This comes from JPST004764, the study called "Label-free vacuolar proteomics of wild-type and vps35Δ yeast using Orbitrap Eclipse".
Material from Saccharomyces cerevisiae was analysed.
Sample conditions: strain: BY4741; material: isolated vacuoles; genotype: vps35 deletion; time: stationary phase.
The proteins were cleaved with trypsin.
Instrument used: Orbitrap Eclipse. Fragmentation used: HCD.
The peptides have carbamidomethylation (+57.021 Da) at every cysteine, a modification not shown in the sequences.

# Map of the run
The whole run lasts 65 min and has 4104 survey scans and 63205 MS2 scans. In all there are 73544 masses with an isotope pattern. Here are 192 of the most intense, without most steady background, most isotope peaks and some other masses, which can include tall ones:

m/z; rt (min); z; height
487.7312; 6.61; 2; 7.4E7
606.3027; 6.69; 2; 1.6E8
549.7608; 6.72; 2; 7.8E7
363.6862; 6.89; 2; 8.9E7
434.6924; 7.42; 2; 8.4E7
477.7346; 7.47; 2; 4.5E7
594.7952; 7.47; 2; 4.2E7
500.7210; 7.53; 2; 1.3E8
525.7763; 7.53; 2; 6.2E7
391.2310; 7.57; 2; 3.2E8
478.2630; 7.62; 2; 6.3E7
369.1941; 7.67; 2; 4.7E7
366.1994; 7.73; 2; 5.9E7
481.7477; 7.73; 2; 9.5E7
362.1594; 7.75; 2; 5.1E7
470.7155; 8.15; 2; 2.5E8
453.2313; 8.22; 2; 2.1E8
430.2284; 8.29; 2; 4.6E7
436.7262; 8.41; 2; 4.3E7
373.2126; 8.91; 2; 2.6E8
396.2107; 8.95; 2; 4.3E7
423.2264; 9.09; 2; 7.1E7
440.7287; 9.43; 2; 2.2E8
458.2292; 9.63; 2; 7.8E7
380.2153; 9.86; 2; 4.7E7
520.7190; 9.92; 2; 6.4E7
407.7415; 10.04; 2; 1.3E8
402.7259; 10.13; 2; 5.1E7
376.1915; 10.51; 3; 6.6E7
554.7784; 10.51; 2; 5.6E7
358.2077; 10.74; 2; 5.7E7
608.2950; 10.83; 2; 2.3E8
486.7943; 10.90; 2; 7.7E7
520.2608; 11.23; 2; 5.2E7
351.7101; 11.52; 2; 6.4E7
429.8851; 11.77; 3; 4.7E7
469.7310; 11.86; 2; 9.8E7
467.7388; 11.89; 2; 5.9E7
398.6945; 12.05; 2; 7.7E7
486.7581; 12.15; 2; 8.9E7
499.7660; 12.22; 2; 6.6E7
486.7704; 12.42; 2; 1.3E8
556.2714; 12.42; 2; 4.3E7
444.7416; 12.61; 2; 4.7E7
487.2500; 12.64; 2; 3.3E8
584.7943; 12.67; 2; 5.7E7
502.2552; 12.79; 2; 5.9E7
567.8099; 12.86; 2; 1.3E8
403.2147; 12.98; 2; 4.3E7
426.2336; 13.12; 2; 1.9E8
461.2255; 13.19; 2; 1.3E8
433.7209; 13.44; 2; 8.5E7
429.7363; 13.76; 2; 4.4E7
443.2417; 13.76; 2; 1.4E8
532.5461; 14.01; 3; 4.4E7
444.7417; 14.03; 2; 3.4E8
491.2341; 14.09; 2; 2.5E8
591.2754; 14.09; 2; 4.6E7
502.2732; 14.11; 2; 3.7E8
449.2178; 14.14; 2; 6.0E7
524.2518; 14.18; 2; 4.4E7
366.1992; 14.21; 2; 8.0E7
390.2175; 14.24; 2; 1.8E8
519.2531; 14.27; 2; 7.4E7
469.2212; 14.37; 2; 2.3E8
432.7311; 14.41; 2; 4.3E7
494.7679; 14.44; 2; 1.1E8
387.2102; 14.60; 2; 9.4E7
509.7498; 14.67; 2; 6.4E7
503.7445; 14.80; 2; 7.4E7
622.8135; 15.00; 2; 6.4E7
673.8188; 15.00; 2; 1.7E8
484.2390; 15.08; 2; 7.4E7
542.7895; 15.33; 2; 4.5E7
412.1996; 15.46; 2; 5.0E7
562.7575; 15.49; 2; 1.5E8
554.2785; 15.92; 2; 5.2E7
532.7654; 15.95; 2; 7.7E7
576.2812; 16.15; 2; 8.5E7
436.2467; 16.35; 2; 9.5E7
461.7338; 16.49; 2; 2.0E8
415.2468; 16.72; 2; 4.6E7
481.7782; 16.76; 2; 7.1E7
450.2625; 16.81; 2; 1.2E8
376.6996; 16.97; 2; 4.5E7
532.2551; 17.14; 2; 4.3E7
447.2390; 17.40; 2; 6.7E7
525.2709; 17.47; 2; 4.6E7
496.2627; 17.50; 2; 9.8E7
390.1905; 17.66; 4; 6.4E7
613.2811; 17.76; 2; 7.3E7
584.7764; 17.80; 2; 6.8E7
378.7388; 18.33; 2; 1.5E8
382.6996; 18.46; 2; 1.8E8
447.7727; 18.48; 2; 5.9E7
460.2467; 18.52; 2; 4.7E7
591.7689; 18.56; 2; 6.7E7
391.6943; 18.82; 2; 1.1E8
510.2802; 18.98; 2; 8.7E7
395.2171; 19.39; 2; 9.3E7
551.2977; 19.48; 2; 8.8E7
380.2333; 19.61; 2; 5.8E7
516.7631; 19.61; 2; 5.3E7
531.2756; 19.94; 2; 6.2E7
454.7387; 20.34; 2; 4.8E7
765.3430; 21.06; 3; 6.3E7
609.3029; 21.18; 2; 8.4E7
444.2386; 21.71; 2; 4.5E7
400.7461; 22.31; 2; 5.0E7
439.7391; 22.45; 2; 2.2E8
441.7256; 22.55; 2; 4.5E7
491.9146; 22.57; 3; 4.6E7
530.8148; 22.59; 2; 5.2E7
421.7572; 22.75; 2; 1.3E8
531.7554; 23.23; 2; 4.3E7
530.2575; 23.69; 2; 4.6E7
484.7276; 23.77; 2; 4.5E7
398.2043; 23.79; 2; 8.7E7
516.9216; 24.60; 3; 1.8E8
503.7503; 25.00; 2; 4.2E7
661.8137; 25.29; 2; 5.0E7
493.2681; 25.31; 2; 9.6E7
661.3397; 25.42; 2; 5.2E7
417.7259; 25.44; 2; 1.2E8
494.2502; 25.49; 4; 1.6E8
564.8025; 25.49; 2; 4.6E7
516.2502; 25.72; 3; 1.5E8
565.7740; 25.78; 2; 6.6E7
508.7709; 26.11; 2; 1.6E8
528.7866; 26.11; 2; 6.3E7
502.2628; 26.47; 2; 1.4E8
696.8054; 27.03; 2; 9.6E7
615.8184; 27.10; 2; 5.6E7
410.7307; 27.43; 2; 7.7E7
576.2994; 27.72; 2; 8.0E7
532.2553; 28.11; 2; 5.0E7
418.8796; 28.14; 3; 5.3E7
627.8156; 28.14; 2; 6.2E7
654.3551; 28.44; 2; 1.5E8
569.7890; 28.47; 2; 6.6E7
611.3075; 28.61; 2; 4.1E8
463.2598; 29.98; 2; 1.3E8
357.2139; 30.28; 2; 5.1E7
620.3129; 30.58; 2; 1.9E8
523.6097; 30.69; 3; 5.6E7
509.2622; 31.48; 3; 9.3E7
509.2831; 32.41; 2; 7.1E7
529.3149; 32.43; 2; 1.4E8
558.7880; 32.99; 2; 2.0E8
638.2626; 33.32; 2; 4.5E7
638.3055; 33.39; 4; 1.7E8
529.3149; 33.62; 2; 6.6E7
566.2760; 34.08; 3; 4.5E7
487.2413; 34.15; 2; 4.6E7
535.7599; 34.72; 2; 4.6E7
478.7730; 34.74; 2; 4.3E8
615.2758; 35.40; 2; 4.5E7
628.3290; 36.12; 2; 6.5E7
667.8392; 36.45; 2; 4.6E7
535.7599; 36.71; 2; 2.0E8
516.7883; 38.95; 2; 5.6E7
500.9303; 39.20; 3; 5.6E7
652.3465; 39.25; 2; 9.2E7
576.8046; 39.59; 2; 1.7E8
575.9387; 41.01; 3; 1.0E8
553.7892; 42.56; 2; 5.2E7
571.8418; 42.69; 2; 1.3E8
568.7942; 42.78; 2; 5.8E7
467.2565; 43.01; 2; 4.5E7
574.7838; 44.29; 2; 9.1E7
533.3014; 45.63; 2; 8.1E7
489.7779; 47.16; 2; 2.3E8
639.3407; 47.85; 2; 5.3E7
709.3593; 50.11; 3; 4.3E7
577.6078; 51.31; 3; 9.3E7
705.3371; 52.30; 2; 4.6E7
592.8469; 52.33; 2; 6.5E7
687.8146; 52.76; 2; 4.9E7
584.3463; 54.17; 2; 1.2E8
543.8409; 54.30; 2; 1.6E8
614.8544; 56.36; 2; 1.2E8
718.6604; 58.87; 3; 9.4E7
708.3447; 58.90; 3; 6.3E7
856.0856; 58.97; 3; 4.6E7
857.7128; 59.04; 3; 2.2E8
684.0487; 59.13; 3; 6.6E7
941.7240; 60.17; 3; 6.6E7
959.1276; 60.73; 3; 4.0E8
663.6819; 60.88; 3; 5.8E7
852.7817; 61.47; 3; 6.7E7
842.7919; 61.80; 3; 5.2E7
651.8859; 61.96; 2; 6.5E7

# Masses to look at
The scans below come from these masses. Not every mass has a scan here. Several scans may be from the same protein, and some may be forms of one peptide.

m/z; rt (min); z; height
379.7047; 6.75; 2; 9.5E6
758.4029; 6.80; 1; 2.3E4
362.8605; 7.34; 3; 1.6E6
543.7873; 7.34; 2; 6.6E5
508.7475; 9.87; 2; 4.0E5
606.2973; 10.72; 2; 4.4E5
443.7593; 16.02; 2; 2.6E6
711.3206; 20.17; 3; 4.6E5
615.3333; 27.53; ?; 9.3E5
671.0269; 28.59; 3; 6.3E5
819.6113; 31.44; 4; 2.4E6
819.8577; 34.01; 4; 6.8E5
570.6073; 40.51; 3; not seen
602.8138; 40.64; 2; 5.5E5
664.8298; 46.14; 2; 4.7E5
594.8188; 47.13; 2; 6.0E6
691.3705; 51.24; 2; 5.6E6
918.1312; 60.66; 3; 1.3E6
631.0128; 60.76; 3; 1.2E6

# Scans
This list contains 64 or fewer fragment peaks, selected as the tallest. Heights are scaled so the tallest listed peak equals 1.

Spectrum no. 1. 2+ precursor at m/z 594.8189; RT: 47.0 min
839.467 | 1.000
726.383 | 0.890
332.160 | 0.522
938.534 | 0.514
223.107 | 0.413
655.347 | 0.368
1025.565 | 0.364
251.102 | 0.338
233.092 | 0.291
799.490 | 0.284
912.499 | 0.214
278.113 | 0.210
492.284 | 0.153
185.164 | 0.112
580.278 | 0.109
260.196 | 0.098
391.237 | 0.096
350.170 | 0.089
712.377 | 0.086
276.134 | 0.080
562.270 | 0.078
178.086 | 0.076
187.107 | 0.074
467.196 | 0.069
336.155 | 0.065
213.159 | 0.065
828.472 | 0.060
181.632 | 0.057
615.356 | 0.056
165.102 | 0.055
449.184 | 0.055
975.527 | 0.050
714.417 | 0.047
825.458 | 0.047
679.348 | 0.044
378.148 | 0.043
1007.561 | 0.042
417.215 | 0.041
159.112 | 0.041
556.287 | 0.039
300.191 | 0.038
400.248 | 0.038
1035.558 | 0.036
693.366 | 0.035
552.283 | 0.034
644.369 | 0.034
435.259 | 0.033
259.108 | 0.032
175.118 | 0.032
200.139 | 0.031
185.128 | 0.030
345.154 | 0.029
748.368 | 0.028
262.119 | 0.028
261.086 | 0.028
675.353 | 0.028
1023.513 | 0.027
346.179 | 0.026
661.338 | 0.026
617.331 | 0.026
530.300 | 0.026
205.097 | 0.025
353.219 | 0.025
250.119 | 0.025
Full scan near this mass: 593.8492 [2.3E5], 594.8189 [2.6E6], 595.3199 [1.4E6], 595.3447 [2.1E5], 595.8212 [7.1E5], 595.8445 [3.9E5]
Peak identities: y(2) (260.196) | y(3) (391.237) | y(4) (492.284) | y(5) (655.347) | y(6) (726.383) | y(7) (839.467) | y(8) (938.534) | y(9) (1025.565) | b(2) (251.102) | b(3) (350.170) | y(9)-H2O (1007.561) | b(2)-H2O (233.092) | b(3)-H2O (332.160) | b(6)-H2O (679.348) | a(2) (223.107) | internal-SV-CO (159.112) | internal-LA (185.128) | internal-VL-CO (185.164) | internal-SV (187.107) | internal-VL (213.159) | internal-SVL (300.191) | internal-AYT (336.155) | internal-TMI (346.179) | internal-AYTM (467.196)
Proposed sequence: YSVLAYTMIK (0.99)

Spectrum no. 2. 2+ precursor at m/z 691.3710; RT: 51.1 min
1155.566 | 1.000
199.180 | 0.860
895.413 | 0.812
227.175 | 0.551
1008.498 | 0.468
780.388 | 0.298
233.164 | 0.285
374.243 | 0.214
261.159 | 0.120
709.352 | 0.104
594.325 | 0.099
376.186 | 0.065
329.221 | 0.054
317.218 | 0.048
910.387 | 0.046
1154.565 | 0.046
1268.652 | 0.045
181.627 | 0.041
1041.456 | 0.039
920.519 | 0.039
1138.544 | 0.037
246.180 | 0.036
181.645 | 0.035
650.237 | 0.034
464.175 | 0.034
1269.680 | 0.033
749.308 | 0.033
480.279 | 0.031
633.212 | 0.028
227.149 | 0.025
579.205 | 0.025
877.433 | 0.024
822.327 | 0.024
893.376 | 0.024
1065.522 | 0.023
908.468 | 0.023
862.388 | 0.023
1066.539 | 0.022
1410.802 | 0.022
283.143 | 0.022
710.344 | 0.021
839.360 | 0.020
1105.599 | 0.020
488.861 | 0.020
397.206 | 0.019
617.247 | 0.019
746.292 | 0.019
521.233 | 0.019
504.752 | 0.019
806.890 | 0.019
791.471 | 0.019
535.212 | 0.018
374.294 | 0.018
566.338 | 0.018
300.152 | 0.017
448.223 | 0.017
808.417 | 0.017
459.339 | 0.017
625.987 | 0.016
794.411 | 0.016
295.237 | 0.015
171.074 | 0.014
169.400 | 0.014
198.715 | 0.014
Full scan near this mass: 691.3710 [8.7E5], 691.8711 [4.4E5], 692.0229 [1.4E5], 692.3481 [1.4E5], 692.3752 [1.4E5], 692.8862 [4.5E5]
Peak identities: y(2) (246.180) | y(3) (317.218) | y(4) (480.279) | y(5) (594.325) | y(6) (709.352) | y(7) (780.388) | y(8) (895.413) | y(9) (1008.498) | y(9)++ (504.752) | y(10) (1155.566) | y(11) (1268.652) | b(2) (227.175) | b(3) (374.243) | b(9) (1065.522) | y(10)-NH3 (1138.544) | a(2) (199.180) | internal-IF-CO (233.164) | internal-IF (261.159) | internal-LDA (300.152) | internal-FLD (376.186) | internal-ADNY (464.175)
Proposed sequence: IIFLDADNYAVK (0.99)

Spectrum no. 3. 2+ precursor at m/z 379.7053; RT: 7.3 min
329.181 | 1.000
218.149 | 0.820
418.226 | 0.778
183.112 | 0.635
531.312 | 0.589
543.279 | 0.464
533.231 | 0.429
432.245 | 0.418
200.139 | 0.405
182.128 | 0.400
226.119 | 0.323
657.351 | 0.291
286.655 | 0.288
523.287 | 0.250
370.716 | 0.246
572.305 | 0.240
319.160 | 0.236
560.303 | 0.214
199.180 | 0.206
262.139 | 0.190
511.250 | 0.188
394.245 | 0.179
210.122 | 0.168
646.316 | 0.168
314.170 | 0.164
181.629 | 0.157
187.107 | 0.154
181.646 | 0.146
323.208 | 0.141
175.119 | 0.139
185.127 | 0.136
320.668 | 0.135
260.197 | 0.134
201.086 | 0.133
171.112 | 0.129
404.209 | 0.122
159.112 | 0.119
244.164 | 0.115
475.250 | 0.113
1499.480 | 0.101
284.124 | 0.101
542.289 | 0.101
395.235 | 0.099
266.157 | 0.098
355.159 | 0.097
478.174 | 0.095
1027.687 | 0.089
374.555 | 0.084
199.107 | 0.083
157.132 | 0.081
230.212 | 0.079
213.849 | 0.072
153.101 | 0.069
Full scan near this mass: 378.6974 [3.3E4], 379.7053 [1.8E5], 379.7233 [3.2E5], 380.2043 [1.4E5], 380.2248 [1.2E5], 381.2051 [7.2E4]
Peak identities: y(2) (262.139) | y(3) (319.160) | y(4) (432.245) | y(5) (560.303) | y(6) (657.351) | y(6)++ (329.181) | b(2) (199.107) | y(5)-H2O (542.289) | y(5)-NH3 (543.279) | y(6)-NH3++ (320.668) | a(2) (171.112) | internal-PQIGD (511.250)
Proposed sequence: TPQIGDK (0.90)

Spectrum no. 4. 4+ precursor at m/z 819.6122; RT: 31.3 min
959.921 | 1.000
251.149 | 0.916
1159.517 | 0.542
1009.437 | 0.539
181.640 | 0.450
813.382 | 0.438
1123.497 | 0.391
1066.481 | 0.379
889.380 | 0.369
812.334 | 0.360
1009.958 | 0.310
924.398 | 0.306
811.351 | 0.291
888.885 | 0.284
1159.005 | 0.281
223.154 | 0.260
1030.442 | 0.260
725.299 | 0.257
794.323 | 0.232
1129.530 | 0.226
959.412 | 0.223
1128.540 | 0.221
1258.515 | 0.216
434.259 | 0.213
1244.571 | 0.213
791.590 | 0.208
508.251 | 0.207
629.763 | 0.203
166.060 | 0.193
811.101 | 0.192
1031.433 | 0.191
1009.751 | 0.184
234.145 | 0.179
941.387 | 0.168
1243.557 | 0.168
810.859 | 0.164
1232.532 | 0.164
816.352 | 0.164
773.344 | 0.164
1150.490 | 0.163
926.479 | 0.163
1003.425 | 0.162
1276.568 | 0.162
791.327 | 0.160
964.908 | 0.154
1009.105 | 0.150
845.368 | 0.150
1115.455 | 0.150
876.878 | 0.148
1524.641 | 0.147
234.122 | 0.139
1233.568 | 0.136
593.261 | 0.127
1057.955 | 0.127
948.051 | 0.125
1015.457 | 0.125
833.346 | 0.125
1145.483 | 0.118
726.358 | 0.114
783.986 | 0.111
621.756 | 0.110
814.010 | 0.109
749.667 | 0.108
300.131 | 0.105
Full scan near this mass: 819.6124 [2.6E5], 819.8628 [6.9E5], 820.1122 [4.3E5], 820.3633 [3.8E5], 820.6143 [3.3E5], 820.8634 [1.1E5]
Peak identities: y(2) (234.145) | y(4) (434.259) | y(6) (726.358) | y(8) (926.479) | y(10) (1128.540) | y(11) (1243.557) | y(16)++ (888.885) | y(17)++ (924.398) | y(18)++ (959.921) | y(20)++ (1066.481) | y(21)++ (1123.497) | y(22)++ (1159.005) | y(23)++ (1232.532) | y(29)+++ (1009.105) | b(2) (251.149) | b(5) (508.251) | b(7) (725.299) | b(8) (812.334) | b(9) (959.412) | b(10) (1030.442) | b(12) (1258.515) | b(12)++ (629.763) | b(23)+++ (783.986) | b(27)+++ (948.051) | y(15)-H2O++ (811.351) | y(20)-NH3++ (1057.955) | y(22)-NH3++ (1150.490) | b(8)-H2O (794.323) | b(9)-H2O (941.387) | a(2) (223.154) | internal-ANN (300.131) | y(16)++ isotope (889.380) | y(11) isotope (1244.571)
Proposed sequence: LHGAEGCSFANNVAAHDSGHDSDLSYESLSK (0.99)

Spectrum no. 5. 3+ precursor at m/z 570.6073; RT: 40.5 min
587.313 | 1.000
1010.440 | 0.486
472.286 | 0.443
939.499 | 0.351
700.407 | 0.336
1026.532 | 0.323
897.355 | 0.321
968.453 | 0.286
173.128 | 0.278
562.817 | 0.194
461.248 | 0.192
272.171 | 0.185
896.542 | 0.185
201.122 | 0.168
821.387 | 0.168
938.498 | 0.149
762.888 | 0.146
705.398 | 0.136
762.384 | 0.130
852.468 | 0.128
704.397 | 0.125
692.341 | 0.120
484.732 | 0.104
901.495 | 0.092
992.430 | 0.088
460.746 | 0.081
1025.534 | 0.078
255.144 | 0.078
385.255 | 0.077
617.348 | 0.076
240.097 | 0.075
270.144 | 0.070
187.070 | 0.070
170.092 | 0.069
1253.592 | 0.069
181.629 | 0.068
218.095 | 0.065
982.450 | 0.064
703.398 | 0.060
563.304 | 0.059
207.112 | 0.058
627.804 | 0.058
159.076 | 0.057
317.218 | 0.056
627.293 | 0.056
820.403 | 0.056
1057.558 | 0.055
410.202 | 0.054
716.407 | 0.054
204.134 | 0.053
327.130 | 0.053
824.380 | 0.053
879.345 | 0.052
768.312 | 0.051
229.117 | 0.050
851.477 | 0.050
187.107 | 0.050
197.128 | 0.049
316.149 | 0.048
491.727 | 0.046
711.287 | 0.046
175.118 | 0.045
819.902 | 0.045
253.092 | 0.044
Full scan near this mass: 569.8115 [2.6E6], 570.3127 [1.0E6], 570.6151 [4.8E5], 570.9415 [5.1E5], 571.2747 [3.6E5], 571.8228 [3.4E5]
Peak identities: no assignments
Proposed sequence: no reliable match
A peptide near this m/z would explain some peaks: ADTIDHDELIDSIPR, charge 3, m/z 570.62; its peaks: y(1) (175.118) | b(2) (187.070) | y(2) (272.171) | y(3) (385.255) | y(4) (472.286) | y(5) (587.313) | b(7) (768.312) | b(8) (897.355) | b(9) (1010.440) | y(9) (1057.558)

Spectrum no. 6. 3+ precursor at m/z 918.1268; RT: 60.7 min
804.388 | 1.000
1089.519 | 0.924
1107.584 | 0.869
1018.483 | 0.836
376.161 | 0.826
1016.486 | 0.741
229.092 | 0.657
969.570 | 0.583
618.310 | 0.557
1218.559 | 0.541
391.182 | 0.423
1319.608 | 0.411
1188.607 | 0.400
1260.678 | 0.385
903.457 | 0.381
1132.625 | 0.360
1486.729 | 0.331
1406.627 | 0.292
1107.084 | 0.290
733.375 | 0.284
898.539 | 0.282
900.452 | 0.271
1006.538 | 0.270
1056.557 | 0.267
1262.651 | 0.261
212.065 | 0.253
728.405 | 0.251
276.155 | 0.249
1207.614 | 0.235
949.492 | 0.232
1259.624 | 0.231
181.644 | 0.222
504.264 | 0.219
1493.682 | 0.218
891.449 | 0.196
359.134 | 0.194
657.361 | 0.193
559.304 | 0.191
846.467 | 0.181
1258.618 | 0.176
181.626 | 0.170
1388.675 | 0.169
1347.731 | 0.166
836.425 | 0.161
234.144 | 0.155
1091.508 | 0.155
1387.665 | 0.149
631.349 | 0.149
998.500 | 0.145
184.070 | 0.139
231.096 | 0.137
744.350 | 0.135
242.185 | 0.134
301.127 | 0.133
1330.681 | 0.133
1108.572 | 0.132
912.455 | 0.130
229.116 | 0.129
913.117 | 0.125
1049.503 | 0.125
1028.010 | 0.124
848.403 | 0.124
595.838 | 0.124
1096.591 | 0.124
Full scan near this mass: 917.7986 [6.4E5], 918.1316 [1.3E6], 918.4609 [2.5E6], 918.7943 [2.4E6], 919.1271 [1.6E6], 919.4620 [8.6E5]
Peak identities: y(2) (234.144) | y(5) (559.304) | y(7) (733.375) | y(8) (848.403) | y(10) (1016.486) | y(12) (1258.618) | y(13) (1387.665) | y(14) (1486.729) | y(17)++ (900.452) | y(19)++ (1006.538) | y(21)++ (1107.584) | y(23)++ (1262.651) | b(2) (229.092) | b(3) (376.161) | y(17)-H2O++ (891.449) | b(2)-NH3 (212.065) | b(3)-NH3 (359.134) | precursor-NH3+++ (912.455) | y(12) isotope (1259.624) | y(13) isotope (1388.675)
Proposed sequence: NNFYTTLVQ(deam)AIVENKPADSSPDLSK (0.25); NNFYTTLVQAIVENKPADSSPDLSK via the M+1 peak (0.25); NNFYTTLVQAIVEN(deam)KPADSSPDLSK (0.15)

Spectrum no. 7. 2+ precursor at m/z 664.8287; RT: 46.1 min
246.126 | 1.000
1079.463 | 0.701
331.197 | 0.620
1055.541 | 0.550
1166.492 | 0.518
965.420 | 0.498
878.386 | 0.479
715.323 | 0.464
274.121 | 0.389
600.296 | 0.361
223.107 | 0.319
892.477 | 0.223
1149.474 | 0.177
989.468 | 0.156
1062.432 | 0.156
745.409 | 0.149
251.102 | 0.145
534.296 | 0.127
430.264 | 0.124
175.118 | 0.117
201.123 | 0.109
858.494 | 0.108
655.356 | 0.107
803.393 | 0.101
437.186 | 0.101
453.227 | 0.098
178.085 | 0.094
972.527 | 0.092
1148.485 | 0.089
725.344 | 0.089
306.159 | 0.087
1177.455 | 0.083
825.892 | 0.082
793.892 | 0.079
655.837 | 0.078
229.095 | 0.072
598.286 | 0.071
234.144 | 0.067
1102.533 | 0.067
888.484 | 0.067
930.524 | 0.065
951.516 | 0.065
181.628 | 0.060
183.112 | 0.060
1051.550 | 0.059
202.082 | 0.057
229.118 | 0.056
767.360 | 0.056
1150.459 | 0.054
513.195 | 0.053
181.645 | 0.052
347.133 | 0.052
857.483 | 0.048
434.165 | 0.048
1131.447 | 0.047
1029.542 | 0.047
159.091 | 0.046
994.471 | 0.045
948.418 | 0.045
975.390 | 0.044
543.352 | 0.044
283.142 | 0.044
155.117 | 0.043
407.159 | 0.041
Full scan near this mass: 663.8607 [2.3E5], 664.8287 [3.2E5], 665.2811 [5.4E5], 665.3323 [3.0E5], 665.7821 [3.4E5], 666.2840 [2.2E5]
Peak identities: y(2) (234.144) | y(3) (331.197) | y(4) (430.264) | y(5) (543.352) | y(7) (745.409) | y(8) (892.477) | y(9) (1055.541) | b(2) (274.121) | b(3) (437.186) | a(2) (246.126) | internal-YFSD (513.195)
Proposed sequence: CIYFSDIVPSK (0.99)

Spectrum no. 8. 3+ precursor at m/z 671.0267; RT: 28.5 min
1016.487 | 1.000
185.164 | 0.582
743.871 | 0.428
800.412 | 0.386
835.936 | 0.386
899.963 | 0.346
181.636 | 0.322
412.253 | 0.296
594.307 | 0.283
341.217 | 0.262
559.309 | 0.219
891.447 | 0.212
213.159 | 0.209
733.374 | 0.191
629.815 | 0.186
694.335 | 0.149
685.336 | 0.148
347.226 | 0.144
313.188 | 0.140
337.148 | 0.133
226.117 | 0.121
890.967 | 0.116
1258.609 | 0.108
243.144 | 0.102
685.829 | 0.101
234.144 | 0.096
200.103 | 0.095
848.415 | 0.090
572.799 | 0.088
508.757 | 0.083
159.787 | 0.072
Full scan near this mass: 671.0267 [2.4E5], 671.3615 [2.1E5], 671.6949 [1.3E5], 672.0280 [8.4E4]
Peak identities: y(2) (234.144) | y(3) (347.226) | y(5) (559.309) | y(7) (733.374) | y(10) (1016.487) | y(10)++ (508.757) | y(11)++ (572.799) | y(12) (1258.609) | y(12)++ (629.815) | y(13)++ (694.335) | y(14)++ (743.871) | y(15)++ (800.412) | y(16)++ (835.936) | y(17)++ (899.963) | b(2) (213.159) | b(3) (341.217) | b(4) (412.253) | y(13)-H2O++ (685.336) | y(13)-NH3++ (685.829) | y(17)-H2O++ (890.967) | y(17)-NH3++ (891.447) | a(2) (185.164) | internal-QA (200.103) | internal-NK (243.144) | internal-QAI (313.188)
Proposed sequence: LVQAIVENKPADSSPDLSK (0.99)

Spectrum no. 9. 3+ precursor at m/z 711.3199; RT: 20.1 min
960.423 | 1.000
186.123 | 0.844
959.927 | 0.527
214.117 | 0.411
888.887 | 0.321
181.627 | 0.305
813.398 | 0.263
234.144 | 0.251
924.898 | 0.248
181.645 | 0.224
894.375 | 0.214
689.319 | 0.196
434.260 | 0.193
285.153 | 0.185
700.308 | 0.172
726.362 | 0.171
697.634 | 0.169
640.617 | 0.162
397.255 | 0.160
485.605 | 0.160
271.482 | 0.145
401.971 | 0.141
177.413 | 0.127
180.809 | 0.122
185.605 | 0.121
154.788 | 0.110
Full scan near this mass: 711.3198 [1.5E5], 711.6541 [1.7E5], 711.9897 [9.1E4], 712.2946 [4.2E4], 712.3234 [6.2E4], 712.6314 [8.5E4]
Compared with scan 4, the neutral mass is about 1143.48 Da lighter. Shared peaks include that scan's y(2), y(4), y(6), y(16)++ and y(18)++.
Peak identities: y(2) (234.144) | y(4) (434.260) | y(6) (726.362) | y(7) (813.398) | y(16)++ (888.887) | y(18)++ (959.927) | b(2) (214.117) | b(3) (285.153) | a(2) (186.123) | y(18)++ isotope (960.423)
Proposed sequence: NVAAHDSGHDSDLSYESLSK (0.90)

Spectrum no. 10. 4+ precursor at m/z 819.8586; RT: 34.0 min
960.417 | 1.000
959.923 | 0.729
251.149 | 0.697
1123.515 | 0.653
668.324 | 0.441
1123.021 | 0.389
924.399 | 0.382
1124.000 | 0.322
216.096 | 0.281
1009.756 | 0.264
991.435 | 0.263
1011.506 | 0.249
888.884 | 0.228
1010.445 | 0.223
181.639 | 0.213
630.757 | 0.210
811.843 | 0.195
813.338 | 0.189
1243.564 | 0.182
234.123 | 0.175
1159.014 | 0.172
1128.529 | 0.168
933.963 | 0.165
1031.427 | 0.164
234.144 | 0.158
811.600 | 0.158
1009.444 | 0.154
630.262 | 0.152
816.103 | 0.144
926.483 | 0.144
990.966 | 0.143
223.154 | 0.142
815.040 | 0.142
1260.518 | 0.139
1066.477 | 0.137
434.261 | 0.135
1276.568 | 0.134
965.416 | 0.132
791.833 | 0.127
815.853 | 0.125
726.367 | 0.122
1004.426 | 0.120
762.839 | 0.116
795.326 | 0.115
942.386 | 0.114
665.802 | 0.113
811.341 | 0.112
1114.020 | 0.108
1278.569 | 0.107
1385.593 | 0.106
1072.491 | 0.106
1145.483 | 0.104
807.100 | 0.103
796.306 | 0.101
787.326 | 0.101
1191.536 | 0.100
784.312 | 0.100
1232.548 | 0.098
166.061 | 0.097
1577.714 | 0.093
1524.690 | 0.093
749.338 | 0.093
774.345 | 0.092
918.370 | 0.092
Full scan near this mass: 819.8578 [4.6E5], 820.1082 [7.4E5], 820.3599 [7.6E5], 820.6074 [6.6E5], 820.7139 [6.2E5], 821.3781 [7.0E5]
Peak identities: no assignments
Proposed sequence: not identified

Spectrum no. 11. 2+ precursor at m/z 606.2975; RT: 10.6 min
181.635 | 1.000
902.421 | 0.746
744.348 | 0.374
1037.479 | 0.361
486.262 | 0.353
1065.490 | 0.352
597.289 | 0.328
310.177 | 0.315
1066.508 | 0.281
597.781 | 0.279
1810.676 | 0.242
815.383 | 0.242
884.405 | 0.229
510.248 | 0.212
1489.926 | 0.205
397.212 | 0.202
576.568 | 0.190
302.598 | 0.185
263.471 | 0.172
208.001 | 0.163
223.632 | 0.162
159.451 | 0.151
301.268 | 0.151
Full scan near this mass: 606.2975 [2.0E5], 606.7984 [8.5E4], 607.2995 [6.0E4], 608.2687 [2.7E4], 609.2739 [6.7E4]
Peak identities: no assignments
Proposed sequence: unassigned

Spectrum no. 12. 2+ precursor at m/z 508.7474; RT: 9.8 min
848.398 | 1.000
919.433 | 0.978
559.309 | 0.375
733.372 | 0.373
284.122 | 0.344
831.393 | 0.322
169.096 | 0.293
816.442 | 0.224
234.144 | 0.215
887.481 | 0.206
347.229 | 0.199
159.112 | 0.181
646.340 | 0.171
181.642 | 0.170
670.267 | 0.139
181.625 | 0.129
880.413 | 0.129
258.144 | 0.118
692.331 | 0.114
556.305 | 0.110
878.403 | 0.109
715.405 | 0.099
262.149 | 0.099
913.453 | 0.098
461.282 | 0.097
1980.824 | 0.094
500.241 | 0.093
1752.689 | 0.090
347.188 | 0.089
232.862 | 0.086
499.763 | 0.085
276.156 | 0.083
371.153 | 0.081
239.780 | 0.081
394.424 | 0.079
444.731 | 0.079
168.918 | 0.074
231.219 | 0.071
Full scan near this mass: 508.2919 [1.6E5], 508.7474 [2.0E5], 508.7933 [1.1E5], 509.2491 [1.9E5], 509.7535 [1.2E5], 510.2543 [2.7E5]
Compared with scan 8, the neutral mass is about 994.58 Da lighter. Shared peaks include scan 8's y(2), y(3), y(5) and y(7).
Peak identities: y(2) (234.144) | y(3) (347.229) | y(5) (559.309) | y(6) (646.340) | y(7) (733.372) | y(8) (848.398) | y(9) (919.433) | b(2) (169.096) | b(3) (284.122) | b(4) (371.153) | b(7) (670.267) | precursor-NH3++ (500.241)
Proposed sequence: PADSSPDLSK (0.99)

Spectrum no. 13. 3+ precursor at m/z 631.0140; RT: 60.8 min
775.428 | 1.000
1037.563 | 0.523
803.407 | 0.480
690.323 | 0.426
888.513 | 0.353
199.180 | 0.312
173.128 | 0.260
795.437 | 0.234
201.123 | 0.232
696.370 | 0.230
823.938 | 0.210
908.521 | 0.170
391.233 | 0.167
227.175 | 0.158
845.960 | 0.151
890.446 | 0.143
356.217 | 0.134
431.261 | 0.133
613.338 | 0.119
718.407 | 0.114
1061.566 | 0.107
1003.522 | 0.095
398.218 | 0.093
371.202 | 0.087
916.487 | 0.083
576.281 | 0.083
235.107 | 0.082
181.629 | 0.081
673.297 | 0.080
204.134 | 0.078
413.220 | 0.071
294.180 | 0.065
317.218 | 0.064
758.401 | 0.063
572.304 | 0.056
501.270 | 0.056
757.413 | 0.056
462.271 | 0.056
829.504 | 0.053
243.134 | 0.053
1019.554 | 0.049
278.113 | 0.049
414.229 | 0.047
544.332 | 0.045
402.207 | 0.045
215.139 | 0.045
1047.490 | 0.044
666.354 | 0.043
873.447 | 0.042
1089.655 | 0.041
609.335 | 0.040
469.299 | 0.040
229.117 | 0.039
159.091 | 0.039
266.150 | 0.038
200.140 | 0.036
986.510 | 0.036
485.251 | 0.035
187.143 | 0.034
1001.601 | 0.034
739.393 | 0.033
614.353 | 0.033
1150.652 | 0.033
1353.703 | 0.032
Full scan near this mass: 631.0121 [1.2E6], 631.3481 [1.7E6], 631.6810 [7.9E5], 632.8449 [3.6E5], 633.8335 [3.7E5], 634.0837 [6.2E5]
Peak identities: y(2) (204.134) | y(3) (317.218) | y(4) (431.261) | y(7) (718.407) | y(8) (775.428) | y(9) (888.513) | y(10) (1001.601) | y(16)++ (845.960) | b(2) (201.123) | b(6) (613.338) | b(8) (890.446) | b(9) (1003.522) | y(4)-NH3 (414.229) | y(6)-NH3 (614.353) | y(8)-H2O (757.413) | a(2) (173.128) | internal-PPA (266.150) | internal-PPAF (413.220) | internal-PPAFY (576.281) | internal-PPAFYN (690.323)
Proposed sequence: VTPPAFYNIIGSSINIGK (0.99)

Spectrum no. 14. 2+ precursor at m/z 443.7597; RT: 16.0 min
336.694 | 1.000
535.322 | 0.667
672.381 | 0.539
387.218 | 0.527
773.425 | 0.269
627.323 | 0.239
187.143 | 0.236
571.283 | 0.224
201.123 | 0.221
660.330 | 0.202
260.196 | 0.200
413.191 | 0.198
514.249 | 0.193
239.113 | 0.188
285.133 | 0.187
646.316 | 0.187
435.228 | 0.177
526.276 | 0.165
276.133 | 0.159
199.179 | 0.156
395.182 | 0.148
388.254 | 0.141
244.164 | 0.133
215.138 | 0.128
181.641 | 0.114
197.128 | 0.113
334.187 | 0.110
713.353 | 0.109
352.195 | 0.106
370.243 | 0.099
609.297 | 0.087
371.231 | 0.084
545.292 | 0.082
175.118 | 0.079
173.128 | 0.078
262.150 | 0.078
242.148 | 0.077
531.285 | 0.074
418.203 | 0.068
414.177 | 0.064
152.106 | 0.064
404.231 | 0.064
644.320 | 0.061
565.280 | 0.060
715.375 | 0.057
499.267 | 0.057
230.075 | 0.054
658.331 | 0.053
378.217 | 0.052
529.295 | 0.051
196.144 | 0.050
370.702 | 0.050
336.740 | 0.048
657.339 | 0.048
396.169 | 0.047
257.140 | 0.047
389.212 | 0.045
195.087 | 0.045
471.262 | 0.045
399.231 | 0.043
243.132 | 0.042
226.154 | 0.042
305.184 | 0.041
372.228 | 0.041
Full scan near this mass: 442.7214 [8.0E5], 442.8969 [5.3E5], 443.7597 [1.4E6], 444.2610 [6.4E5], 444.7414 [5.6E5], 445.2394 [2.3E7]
Peak identities: y(2) (260.196) | y(3) (388.254) | y(4) (535.322) | y(5) (672.381) | y(5)++ (336.694) | y(6) (773.425) | y(6)++ (387.218) | b(2) (215.138) | b(3) (352.195) | b(4) (499.267) | b(5) (627.323) | y(3)-H2O (370.243) | y(3)-NH3 (371.231) | b(2)-H2O (197.128) | b(3)-H2O (334.187) | a(2) (187.143) | internal-TH (239.113) | internal-QL (242.148) | internal-HF-CO (257.140) | internal-FQ (276.133) | internal-HF (285.133) | internal-HFQ (413.191) | internal-HFQL (526.276)
Proposed sequence: LTHFQLK (0.99)

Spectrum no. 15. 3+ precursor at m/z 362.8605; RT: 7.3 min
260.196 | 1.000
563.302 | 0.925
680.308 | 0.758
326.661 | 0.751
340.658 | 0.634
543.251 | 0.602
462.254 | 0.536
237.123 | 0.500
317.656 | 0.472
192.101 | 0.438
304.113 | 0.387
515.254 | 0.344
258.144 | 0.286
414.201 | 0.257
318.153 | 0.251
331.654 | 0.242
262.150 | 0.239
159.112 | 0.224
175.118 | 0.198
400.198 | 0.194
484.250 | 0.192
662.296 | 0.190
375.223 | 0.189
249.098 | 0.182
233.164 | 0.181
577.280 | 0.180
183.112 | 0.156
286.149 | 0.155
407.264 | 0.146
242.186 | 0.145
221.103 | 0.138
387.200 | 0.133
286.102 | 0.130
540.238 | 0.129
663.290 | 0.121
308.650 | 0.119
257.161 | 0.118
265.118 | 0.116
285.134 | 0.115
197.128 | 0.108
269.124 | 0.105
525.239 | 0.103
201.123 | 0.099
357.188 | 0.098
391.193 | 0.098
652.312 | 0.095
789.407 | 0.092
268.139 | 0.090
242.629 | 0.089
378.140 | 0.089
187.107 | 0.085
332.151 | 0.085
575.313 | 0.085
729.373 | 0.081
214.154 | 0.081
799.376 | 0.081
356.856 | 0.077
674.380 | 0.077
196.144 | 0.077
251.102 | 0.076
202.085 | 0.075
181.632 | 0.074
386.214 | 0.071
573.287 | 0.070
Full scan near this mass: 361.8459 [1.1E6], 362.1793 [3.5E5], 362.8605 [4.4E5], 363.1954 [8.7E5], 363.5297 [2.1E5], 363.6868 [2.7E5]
Peak identities: y(2) (260.196) | y(3) (407.264) | b(2) (286.149) | b(4) (543.251) | b(5) (680.308) | b(5)++ (340.658) | y(2)-H2O (242.186) | b(2)-H2O (268.139) | b(2)-NH3 (269.124) | b(4)-H2O (525.239) | b(5)-H2O (662.296) | b(5)-H2O++ (331.654) | a(3) (386.214) | a(4) (515.254) | a(5) (652.312) | precursor-H2O+++ (356.856) | precursor-NH3+++ (357.188)
Proposed sequence: ERQEHFLK (0.95)

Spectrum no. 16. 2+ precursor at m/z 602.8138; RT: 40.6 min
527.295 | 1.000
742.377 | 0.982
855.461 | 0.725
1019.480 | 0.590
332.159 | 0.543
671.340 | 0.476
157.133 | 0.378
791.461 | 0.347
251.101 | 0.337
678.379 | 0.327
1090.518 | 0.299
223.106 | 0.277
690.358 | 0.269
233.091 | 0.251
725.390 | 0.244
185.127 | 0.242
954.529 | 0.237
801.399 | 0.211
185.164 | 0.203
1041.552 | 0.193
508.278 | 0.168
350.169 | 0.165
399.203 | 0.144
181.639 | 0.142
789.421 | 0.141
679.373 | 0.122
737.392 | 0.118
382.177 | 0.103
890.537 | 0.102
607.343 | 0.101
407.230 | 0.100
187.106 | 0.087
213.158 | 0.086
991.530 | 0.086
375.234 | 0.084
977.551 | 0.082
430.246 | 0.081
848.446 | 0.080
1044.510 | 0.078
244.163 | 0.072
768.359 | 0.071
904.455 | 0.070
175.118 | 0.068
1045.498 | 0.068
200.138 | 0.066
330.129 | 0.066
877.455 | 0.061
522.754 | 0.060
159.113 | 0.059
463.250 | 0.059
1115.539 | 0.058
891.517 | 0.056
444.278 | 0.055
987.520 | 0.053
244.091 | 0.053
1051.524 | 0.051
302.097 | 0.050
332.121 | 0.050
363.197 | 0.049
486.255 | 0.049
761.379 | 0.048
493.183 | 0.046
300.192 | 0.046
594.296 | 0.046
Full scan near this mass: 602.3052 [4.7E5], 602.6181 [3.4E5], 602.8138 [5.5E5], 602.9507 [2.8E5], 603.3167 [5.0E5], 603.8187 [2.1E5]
Compared with scan 1, the neutral mass is about 15.99 Da heavier. The peaks in common include scan 1's b(2) and b(3). Shifted by that mass: scan 1's y(3) to 407.230, y(4) to 508.278, y(5) to 671.340, y(6) to 742.377, y(7) to 855.461.
Peak identities: y(3) (407.230) | y(4) (508.278) | y(5) (671.340) | y(6) (742.377) | y(7) (855.461) | y(8) (954.529) | y(9) (1041.552) | b(2) (251.101) | b(3) (350.169) | b(4) (463.250) | y(4)-CH4SO (444.278) | y(5)-CH4SO (607.343) | y(6)-CH4SO (678.379) | y(7)-CH4SO (791.461) | b(2)-H2O (233.091) | b(3)-H2O (332.159) | a(2) (223.106) | precursor-NH3++ (594.296) | internal-SVL (300.192)
Proposed sequence: YSVLAYTM(ox)IK (0.99)

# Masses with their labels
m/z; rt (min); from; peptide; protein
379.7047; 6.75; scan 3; TPQIGDK; RPA135
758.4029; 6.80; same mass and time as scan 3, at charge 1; TPQIGDK; RPA135
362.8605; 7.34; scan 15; ERQEHFLK; MNN5
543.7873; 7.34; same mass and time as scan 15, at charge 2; ERQEHFLK; MNN5
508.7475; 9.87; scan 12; PADSSPDLSK; MNN5
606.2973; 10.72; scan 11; unlabelled; -
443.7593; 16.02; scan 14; LTHFQLK; MNN5
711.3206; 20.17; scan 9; NVAAHDSGHDSDLSYESLSK; MNN5
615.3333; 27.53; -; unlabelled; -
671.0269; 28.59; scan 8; LVQAIVENKPADSSPDLSK; MNN5
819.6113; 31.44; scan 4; LHGAEGCSFANNVAAHDSGHDSDLSYESLSK; MNN5
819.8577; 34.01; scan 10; unlabelled; -
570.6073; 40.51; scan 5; unlabelled; -
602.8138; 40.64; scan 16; YSVLAYTM(ox)IK; MNN5
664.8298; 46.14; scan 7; CIYFSDIVPSK; MNN5
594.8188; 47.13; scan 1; YSVLAYTMIK; MNN5
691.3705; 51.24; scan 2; IIFLDADNYAVK; MNN5
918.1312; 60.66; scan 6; NNFYTTLVQ(deam)AIVENKPADSSPDLSK (only a guess); MNN5, if the peptide is right
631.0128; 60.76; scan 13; VTPPAFYNIIGSSINIGK; MNN5

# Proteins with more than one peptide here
- Scans 1, 2, 4, 7, 8, 9, 12, 13, 14, 15 and 16: 10 peptides of Alpha-1,2-mannosyltransferase MNN5 (MNN5, P46982). These scans cover residues 59-108, 160-169, 206-216, 223-229, 241-252, 278-295 and 324-331 of its 586 residues. Scan 6 may belong here too.